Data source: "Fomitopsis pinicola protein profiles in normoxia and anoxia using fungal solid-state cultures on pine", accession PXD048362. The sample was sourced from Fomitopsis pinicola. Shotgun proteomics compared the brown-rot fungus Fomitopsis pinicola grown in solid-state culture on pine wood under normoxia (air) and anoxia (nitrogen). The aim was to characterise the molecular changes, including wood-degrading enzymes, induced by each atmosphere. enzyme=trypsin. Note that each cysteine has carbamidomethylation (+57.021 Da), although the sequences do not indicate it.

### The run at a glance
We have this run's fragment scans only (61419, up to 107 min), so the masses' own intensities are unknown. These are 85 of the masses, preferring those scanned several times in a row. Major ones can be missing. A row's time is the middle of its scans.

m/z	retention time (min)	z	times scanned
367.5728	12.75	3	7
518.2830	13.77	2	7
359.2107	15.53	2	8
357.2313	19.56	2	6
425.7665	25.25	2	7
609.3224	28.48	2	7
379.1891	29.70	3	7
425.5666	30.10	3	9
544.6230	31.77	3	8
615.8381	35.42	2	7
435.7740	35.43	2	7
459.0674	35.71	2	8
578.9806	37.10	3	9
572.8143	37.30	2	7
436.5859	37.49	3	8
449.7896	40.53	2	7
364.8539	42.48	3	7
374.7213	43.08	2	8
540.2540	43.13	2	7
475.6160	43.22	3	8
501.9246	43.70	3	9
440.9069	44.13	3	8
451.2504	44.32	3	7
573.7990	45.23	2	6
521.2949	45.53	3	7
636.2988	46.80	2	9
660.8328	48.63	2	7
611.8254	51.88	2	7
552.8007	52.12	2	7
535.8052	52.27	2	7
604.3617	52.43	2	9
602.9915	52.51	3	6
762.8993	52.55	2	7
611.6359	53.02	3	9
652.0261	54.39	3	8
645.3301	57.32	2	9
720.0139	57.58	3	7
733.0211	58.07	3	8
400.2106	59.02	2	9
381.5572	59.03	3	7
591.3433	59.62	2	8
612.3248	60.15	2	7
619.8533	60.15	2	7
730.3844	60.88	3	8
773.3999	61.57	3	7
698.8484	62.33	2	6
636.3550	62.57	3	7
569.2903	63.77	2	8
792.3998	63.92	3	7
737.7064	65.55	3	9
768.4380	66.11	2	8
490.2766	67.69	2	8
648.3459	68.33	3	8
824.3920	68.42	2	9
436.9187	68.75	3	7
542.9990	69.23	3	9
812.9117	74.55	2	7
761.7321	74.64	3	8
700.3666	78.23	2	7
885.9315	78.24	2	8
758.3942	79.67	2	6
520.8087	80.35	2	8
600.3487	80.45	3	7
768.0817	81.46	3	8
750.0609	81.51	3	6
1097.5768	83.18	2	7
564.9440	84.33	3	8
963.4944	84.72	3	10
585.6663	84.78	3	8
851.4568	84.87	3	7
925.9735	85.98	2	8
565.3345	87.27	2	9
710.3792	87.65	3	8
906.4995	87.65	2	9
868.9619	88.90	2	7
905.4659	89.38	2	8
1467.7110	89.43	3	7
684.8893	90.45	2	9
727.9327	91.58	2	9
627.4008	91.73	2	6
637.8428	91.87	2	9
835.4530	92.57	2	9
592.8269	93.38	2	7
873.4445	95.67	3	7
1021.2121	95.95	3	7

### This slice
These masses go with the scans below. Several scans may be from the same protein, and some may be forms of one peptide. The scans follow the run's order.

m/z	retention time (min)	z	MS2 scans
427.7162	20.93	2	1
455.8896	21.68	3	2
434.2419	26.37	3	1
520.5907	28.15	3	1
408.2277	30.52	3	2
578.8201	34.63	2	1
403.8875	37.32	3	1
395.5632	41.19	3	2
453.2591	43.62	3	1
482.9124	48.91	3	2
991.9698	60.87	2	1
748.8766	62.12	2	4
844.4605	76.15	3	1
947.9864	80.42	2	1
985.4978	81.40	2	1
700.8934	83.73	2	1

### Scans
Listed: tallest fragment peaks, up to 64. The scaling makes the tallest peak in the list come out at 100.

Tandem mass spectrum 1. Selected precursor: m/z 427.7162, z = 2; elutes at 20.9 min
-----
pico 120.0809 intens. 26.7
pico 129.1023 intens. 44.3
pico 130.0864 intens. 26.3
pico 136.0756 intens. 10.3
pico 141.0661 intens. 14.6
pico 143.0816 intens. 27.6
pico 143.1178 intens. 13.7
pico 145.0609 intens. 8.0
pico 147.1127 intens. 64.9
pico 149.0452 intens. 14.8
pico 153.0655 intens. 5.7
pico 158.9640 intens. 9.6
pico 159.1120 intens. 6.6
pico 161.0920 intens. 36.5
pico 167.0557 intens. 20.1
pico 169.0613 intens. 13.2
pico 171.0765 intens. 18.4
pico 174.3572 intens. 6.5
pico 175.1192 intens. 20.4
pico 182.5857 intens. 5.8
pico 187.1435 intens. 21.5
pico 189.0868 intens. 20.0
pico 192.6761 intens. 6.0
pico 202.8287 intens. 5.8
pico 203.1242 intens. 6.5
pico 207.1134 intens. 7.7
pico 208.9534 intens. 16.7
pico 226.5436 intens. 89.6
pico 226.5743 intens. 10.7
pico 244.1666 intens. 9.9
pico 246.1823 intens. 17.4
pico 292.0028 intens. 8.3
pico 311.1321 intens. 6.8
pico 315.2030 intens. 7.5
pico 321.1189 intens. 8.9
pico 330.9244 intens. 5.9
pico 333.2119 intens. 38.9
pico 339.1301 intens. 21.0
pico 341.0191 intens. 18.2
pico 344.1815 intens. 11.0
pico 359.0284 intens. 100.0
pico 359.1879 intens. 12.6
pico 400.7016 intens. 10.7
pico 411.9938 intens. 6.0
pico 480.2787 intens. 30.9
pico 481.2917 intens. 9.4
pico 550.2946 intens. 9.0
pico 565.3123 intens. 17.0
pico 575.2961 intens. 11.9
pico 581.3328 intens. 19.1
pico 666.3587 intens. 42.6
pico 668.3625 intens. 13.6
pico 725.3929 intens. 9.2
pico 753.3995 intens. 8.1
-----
What each peak is:
147.11 → y1
129.10 → y1-H2O
333.21 → y3
480.28 → y4
120.08 → immonium F
130.09 → y1-NH3
581.33 → y5
246.18 → y2
668.36 → y6
169.06 → b2-H2O
725.39 → y7
315.20 → y3-H2O
Shortlist:
1. EGSTFSVK, 0.99
Source protein: Methyltransferase (FOMPIDRAFT_152766, S8DIJ4, Fomitopsis schrenkii)

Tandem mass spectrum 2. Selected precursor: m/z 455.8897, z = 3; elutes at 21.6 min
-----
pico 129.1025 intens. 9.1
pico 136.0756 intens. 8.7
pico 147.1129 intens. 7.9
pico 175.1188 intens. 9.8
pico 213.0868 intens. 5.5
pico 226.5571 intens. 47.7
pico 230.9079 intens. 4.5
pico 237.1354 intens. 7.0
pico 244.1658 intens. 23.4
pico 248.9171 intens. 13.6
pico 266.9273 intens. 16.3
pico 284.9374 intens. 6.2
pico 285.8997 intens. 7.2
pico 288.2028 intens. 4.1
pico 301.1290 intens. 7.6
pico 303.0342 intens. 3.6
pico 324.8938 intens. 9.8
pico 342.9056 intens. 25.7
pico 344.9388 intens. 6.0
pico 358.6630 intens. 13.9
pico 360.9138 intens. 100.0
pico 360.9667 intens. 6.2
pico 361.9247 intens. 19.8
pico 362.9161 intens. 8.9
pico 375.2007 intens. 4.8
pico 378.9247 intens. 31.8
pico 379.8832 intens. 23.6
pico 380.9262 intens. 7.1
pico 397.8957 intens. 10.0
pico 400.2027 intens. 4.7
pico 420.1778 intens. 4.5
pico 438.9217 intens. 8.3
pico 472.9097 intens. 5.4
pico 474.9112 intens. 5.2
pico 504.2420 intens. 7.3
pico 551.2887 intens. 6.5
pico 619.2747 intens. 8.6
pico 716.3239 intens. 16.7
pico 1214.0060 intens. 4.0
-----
What each peak is:
716.32 → y6
358.66 → y6++
175.12 → y1
136.08 → immonium Y
619.27 → y5
301.13 → y5-H2O++
504.24 → y4
237.14 → b2
375.20 → y3
400.20 → b3
Shortlist:
1. VHYHLPDEAER, 0.95
Source protein: Methyltransferase (FOMPIDRAFT_152766, S8DIJ4, Fomitopsis schrenkii)

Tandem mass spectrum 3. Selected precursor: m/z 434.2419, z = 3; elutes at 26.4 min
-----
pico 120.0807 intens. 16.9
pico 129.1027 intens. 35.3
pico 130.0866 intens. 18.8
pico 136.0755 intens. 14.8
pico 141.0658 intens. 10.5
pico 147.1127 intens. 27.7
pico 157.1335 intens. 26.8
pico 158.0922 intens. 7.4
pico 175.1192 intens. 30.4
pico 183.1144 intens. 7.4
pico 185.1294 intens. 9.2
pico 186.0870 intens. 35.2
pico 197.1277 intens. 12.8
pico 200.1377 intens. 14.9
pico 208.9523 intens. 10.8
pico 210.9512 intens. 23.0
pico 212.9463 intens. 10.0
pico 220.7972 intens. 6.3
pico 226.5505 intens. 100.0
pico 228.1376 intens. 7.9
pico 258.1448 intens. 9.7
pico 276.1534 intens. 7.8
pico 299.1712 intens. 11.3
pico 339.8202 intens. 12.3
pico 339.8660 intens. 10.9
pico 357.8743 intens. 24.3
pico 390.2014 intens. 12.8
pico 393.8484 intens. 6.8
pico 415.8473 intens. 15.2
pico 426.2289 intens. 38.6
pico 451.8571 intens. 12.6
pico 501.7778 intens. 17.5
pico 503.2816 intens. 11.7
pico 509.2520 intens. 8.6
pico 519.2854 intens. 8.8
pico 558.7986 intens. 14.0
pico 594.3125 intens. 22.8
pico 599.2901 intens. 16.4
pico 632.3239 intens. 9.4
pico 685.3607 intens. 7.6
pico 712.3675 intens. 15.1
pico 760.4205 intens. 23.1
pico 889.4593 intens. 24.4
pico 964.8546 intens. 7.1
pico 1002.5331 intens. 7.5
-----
What each peak is:
129.10 → y1-H2O
147.11 → y1
157.13 → a2
889.46 → y7
760.42 → y6
594.31 → y10++
130.09 → y1-NH3
501.78 → y8++
558.80 → y9++
390.20 → y3
503.28 → y4
299.17 → b3
258.14 → y2-H2O
632.32 → y5
185.13 → b2
276.15 → y2
1002.53 → y8
Shortlist:
1. IANLEKEINEK, 0.99
Source protein: Structural maintenance of chromosomes protein (FOMPIDRAFT_1038255, S8F320, Fomitopsis schrenkii)

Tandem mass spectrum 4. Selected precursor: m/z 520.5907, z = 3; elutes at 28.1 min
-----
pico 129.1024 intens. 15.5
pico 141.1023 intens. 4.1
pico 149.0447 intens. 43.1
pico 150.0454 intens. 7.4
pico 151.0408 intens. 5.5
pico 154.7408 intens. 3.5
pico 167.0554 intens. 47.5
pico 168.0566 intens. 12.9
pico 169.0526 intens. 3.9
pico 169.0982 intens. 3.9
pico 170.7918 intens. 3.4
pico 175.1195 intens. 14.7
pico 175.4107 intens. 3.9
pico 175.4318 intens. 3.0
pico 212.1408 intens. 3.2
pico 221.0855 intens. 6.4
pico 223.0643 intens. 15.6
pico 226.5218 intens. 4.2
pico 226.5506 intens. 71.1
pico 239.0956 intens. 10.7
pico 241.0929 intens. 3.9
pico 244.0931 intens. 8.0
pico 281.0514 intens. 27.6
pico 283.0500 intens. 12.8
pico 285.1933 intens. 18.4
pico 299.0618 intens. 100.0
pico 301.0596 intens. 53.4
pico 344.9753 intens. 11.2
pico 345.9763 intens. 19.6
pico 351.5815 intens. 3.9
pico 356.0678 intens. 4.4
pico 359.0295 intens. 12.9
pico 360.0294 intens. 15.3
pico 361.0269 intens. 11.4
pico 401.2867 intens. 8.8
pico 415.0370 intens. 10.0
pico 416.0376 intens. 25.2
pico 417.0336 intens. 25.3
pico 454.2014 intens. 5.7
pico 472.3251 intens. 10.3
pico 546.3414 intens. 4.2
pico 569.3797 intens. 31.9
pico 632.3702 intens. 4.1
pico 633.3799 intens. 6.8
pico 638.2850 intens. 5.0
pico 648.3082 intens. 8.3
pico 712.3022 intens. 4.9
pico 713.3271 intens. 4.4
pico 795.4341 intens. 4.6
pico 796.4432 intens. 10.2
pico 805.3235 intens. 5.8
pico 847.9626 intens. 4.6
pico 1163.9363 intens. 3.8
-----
What each peak is:
569.38 → y5
285.19 → y5++
175.12 → y1
472.33 → y4
401.29 → y3
805.32 → b7
212.14 → b2-H2O
Shortlist:
1. TKTEDDDADPALLR, 0.90
Source protein: Uncharacterized protein (FOMPIDRAFT_72744, S8DWP1, Fomitopsis schrenkii)

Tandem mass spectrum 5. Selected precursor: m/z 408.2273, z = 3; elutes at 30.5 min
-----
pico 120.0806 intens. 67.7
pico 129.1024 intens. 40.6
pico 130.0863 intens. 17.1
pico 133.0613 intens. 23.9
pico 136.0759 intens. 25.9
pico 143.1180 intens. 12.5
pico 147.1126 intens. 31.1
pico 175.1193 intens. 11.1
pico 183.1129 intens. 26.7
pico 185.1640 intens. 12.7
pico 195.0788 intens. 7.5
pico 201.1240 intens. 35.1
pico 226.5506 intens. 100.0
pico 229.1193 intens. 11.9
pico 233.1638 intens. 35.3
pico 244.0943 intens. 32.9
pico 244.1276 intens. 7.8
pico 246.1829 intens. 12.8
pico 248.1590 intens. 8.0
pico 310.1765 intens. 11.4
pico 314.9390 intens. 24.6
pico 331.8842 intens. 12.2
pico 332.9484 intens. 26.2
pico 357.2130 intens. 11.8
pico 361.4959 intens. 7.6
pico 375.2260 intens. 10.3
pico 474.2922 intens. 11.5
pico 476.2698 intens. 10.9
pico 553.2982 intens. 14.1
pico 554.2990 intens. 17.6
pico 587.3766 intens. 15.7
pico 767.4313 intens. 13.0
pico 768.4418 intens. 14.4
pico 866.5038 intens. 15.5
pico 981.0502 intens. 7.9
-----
What each peak is:
129.10 → y1-H2O
201.12 → a2
147.11 → y1
136.08 → immonium Y
130.09 → y1-NH3
866.50 → y7
767.43 → y6
229.12 → b2
357.21 → int KDL
476.27 → y4
248.16 → y2
Shortlist:
1. IDQVYKDLTK, 0.95
Source protein: Structural maintenance of chromosomes protein (FOMPIDRAFT_1038255, S8F320, Fomitopsis schrenkii)

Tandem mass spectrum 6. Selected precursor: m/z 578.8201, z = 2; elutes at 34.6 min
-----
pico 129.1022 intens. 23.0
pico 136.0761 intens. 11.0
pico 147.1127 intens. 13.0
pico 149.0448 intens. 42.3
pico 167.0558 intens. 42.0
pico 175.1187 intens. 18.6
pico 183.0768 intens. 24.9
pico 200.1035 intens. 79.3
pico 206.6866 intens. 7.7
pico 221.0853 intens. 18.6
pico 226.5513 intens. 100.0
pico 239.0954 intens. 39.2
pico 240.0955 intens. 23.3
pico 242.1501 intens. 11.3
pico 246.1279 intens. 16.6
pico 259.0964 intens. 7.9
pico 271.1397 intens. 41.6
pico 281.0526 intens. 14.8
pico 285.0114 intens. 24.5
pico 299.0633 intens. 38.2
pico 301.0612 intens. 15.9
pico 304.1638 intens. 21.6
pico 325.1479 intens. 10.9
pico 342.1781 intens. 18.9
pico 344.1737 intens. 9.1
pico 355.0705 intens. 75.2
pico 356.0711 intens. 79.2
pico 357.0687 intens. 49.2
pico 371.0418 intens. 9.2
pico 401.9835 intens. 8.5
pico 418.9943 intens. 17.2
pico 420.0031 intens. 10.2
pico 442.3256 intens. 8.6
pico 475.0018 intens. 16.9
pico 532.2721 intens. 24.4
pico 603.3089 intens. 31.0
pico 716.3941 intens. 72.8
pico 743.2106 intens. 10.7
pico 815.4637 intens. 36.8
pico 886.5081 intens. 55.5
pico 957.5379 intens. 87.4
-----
What each peak is:
957.54 → y9
200.10 → b2
716.39 → y6
886.51 → y8
271.14 → b3
815.46 → y7
603.31 → y5
183.08 → b2-NH3
532.27 → y4
304.16 → y2
342.18 → b4
175.12 → y1
242.15 → int AAV
325.15 → b4-NH3
Shortlist:
1. AQAAVLAVEER, 0.99
Source protein: Structural maintenance of chromosomes protein (FOMPIDRAFT_1038255, S8F320, Fomitopsis schrenkii)

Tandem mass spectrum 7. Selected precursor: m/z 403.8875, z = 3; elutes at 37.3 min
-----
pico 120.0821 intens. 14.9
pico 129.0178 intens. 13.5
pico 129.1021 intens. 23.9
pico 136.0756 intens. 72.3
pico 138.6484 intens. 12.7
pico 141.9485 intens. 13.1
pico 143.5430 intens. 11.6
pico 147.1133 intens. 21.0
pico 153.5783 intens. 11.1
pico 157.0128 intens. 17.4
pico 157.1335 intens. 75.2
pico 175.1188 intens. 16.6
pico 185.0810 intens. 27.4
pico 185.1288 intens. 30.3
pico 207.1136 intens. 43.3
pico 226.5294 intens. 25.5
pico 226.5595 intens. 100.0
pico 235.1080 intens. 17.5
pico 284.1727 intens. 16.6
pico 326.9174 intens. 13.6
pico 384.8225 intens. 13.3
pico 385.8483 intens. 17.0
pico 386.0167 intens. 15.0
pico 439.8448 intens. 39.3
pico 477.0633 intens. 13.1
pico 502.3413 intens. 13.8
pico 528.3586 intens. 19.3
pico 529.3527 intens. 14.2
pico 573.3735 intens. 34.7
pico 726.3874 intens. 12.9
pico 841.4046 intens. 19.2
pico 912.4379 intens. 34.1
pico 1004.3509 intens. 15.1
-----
What each peak is:
157.13 → a2
912.44 → y8
185.13 → b2
129.10 → y1-H2O
147.11 → y1
841.40 → y7
284.17 → y2
726.39 → y6
Shortlist:
1. LALADAEELHK, 0.99
Source protein: Zn(2)-C6 fungal-type domain-containing protein (FOMPIDRAFT_1142296, S8EEH4, Fomitopsis schrenkii)

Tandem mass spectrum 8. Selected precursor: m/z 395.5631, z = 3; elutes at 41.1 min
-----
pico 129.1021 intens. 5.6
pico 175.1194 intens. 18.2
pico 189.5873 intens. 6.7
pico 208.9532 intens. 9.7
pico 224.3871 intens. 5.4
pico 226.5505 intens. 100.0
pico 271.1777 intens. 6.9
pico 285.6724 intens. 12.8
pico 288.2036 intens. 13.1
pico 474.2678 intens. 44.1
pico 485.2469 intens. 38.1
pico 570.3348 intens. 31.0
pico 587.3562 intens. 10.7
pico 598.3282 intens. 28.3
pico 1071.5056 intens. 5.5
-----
What each peak is:
474.27 → y4
485.25 → b4
570.33 → a5
598.33 → b5
175.12 → y1
288.20 → y2
587.36 → y5
271.18 → y2-NH3
Shortlist:
1. VRDNLLGELR, 0.99
Source protein: Structural maintenance of chromosomes protein (FOMPIDRAFT_1038255, S8F320, Fomitopsis schrenkii)

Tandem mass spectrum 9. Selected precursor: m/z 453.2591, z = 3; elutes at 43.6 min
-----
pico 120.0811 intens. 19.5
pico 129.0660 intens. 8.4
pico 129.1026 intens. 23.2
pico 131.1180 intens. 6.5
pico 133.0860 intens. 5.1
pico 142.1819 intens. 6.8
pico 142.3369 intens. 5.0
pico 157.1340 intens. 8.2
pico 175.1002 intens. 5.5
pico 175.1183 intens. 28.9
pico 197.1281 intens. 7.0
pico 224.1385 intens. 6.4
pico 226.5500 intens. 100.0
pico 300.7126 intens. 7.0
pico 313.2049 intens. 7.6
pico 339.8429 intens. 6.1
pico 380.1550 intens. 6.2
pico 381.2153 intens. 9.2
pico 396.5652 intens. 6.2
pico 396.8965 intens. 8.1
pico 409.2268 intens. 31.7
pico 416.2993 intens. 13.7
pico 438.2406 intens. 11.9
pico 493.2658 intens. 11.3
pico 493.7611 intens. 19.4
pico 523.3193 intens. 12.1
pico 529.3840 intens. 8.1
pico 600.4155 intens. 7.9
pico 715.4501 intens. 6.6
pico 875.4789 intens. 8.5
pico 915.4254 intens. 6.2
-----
What each peak is:
175.12 → y1
493.76 → y8-NH3++
416.30 → y3
438.24 → y7++
493.27 → y8-H2O++
875.48 → y7
529.38 → y4
600.42 → y5
300.71 → y5++
715.45 → y6
224.14 → b2-H2O
Shortlist:
1. QLLQCDALLKR, 0.99
Source protein: Zn(2)-C6 fungal-type domain-containing protein (DAEQUDRAFT_721541, A0A165TIA6, Daedalea quercina)

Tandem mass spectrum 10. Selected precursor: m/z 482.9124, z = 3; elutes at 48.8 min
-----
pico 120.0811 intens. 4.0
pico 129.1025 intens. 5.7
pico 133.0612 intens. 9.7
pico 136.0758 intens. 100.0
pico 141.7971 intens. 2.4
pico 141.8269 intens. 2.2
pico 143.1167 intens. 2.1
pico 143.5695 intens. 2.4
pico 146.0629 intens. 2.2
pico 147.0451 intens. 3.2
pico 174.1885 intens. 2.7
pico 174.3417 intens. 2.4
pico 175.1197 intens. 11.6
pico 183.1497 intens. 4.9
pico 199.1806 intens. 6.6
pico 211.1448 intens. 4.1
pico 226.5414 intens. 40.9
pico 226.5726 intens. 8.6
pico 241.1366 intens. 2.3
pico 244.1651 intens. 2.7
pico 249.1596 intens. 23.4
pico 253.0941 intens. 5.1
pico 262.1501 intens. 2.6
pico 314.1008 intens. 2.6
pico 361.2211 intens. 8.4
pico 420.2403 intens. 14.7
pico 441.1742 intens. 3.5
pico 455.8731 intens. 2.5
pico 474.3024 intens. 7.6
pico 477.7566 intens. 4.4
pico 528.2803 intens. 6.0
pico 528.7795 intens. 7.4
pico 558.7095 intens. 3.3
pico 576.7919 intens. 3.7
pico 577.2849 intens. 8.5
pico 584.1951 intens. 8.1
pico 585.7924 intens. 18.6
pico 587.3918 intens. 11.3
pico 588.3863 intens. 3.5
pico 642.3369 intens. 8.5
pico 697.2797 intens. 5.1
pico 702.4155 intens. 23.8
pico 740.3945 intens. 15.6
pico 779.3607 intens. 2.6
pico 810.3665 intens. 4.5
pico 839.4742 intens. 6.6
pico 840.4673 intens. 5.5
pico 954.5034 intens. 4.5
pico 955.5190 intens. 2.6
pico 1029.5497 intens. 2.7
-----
What each peak is: no assignments
Shortlist: unidentified

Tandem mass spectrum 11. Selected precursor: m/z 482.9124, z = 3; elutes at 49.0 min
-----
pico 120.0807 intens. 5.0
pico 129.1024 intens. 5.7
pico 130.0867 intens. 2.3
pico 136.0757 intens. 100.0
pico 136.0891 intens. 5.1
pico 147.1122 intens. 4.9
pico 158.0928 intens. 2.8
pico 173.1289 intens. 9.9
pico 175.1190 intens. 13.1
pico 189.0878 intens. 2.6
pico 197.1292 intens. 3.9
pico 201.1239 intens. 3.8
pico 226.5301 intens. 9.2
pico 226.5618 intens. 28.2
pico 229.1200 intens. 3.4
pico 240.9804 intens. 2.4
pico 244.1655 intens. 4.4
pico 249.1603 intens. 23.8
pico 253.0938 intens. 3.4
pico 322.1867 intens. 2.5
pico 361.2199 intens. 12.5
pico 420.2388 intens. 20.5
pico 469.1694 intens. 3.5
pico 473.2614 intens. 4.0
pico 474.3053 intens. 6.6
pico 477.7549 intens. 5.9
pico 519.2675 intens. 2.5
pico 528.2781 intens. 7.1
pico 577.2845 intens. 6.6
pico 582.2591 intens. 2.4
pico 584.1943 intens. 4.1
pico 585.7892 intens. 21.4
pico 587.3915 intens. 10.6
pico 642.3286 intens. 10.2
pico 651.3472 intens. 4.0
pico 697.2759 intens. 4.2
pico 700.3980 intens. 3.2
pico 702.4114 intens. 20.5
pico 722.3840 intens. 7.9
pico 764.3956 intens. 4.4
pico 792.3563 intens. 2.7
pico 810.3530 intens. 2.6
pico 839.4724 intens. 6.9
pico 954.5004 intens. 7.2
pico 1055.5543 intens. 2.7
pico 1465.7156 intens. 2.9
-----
What each peak is: no assignments
Shortlist: unidentified

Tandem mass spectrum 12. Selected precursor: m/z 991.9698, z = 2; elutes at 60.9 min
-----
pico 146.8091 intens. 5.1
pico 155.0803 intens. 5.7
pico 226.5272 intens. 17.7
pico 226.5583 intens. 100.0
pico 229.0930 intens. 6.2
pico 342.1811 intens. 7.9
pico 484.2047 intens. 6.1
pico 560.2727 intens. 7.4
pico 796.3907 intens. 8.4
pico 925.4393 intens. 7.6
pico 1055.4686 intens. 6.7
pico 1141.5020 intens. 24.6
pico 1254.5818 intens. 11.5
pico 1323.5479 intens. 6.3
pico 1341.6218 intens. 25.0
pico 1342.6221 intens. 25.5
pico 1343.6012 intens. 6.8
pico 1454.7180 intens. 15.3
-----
What each peak is:
1342.62 → y11 M+1
1341.62 → y11
1141.50 → y9
1454.72 → y12
1254.58 → y10
796.39 → y6
342.18 → int NNL
925.44 → y7
155.08 → b2-H2O
Shortlist:
1. ATQNNLSLSEESLEEYR, 0.90
Source protein: Structural maintenance of chromosomes protein (FOMPIDRAFT_1038255, S8F320, Fomitopsis schrenkii)

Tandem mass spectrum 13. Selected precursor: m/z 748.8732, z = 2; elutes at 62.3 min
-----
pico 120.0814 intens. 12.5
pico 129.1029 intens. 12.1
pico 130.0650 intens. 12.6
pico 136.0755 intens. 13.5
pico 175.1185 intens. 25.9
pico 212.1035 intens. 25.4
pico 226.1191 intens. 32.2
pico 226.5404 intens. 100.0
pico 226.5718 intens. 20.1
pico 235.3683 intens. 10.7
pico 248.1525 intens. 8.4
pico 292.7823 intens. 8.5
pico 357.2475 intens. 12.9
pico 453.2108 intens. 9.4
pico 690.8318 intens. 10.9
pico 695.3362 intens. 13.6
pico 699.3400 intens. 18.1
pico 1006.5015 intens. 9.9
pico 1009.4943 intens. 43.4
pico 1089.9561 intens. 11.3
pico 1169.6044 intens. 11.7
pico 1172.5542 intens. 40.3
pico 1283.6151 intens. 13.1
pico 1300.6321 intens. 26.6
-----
What each peak is:
1009.49 → y8
1172.55 → y9
226.12 → int PQ
1300.63 → y10
175.12 → y1
699.34 → y11++
695.34 → y5
136.08 → immonium Y
690.83 → y11-NH3++
453.21 → y3
Shortlist:
1. VPQYSNILEYDR, 0.99
Source protein: Zn(2)-C6 fungal-type domain-containing protein (FOMPIDRAFT_1142296, S8EEH4, Fomitopsis schrenkii)

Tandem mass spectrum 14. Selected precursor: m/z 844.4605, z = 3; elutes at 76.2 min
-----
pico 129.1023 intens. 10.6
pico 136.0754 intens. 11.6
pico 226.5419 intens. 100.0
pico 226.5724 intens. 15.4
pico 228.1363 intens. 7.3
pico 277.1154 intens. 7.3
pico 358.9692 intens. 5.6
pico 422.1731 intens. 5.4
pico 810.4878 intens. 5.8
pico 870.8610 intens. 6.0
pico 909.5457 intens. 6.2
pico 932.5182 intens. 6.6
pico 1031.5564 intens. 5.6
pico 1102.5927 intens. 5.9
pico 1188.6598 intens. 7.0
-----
What each peak is:
136.08 → immonium Y
129.10 → y1-H2O
228.14 → b2
932.52 → y17++
909.55 → y8
810.49 → y7
1031.56 → y19++
Shortlist:
1. LNNQVVTYSAYNAALVSHNILVK, 0.60
Source protein: Structural maintenance of chromosomes protein (FOMPIDRAFT_1038255, S8F320, Fomitopsis schrenkii), if the peptide is right

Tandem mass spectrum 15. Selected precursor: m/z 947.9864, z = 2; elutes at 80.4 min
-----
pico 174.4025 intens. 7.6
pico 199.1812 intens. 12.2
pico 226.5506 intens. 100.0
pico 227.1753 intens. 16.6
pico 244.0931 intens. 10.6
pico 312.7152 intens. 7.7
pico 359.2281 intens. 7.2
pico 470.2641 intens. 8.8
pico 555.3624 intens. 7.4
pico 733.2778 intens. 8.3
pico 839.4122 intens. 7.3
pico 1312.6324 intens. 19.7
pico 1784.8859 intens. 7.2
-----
What each peak is:
1312.63 → y12
227.18 → b2
199.18 → a2
470.26 → b4
839.41 → y7
Shortlist:
1. LIDQISGSLELASEYEK, 0.90
Source protein: Structural maintenance of chromosomes protein (FOMPIDRAFT_1038255, S8F320, Fomitopsis schrenkii)

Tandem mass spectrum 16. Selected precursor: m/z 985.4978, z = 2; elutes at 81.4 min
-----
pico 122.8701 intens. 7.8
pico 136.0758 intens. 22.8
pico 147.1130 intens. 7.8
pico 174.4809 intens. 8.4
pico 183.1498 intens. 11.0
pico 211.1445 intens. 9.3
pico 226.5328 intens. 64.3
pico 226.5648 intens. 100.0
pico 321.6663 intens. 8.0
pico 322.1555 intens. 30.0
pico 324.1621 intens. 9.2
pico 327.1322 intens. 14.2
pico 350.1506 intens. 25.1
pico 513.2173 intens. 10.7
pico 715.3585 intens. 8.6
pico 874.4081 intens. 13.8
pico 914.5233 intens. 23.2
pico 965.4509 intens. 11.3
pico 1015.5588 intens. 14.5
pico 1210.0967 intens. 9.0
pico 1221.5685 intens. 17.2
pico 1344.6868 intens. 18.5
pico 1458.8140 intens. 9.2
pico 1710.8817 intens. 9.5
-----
What each peak is:
322.16 → a2
350.15 → b2
914.52 → y8
136.08 → immonium Y
1344.69 → y12
1015.56 → y9
513.22 → b3
147.11 → y1
Shortlist:
1. WYYLSNQTPDEVTLIK, 0.90
Source protein: Methyltransferase (FOMPIDRAFT_152766, S8DIJ4, Fomitopsis schrenkii)

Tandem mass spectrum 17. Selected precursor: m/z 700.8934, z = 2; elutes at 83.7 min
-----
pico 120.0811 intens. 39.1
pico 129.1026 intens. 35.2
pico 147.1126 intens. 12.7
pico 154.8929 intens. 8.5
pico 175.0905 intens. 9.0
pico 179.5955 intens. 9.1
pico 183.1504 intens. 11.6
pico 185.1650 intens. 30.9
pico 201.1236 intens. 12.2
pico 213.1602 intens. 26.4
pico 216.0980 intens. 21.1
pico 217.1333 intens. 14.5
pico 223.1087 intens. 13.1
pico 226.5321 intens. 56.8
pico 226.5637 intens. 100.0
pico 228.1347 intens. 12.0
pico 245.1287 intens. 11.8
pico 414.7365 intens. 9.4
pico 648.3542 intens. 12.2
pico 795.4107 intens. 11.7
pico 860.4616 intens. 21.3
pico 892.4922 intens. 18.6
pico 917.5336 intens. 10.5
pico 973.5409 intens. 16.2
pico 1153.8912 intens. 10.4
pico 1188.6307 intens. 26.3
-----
What each peak is:
129.10 → y1-H2O
185.17 → a2
213.16 → b2
1188.63 → y10
860.46 → y7
973.54 → y8
147.11 → y1
Shortlist:
1. LVSQIGWDELLK, 0.90
Source protein: Uncharacterized protein (FOMPIDRAFT_72744, S8DWP1, Fomitopsis schrenkii)

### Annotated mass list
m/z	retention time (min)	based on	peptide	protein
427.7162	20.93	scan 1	EGSTFSVK	Methyltransferase (S8DIJ4)
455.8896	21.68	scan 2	VHYHLPDEAER	Methyltransferase (S8DIJ4)
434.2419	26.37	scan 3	IANLEKEINEK	Structural maintenance of chromosomes protein (S8F320)
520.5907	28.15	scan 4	TKTEDDDADPALLR	Uncharacterized protein (S8DWP1)
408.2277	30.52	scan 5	IDQVYKDLTK	Structural maintenance of chromosomes protein (S8F320)
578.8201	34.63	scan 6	AQAAVLAVEER	Structural maintenance of chromosomes protein (S8F320)
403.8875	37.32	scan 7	LALADAEELHK	Zn(2)-C6 fungal-type domain-containing protein (S8EEH4)
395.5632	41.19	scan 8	VRDNLLGELR	Structural maintenance of chromosomes protein (S8F320)
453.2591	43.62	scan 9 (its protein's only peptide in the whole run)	QLLQCDALLKR	Zn(2)-C6 fungal-type domain-containing protein (A0A165TIA6) (rests on one peptide)
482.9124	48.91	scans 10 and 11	unassigned	-
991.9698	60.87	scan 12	ATQNNLSLSEESLEEYR	Structural maintenance of chromosomes protein (S8F320)
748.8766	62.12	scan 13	VPQYSNILEYDR	Zn(2)-C6 fungal-type domain-containing protein (S8EEH4)
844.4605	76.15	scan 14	LNNQVVTYSAYNAALVSHNILVK (uncertain)	Structural maintenance of chromosomes protein (S8F320), if the peptide is right
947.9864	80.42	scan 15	LIDQISGSLELASEYEK	Structural maintenance of chromosomes protein (S8F320)
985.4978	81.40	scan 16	WYYLSNQTPDEVTLIK	Methyltransferase (S8DIJ4)
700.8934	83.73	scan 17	LVSQIGWDELLK	Uncharacterized protein (S8DWP1)

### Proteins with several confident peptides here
- Scans 1, 2 and 16: 3 peptides of Methyltransferase (FOMPIDRAFT_152766, S8DIJ4, Fomitopsis schrenkii). These scans cover residues 151-161, 210-217 and 224-239 of its 281 residues.
- Scans 3, 5, 6, 8, 12 and 15: 6 peptides of Structural maintenance of chromosomes protein (FOMPIDRAFT_1038255, S8F320, Fomitopsis schrenkii). These scans cover residues 173-189, 376-392, 396-406, 482-492, 691-700 and 1091-1100 of its 1238 residues. Scan 14 may belong here too.
- Scans 4 and 17: 2 peptides of Uncharacterized protein (FOMPIDRAFT_72744, S8DWP1, Fomitopsis schrenkii). These scans cover residues 332-345 and 365-376 of its 729 residues.
- Scans 7 and 13: 2 peptides of Zn(2)-C6 fungal-type domain-containing protein (FOMPIDRAFT_1142296, S8EEH4, Fomitopsis schrenkii). These scans cover residues 69-79 and 451-462 of its 809 residues.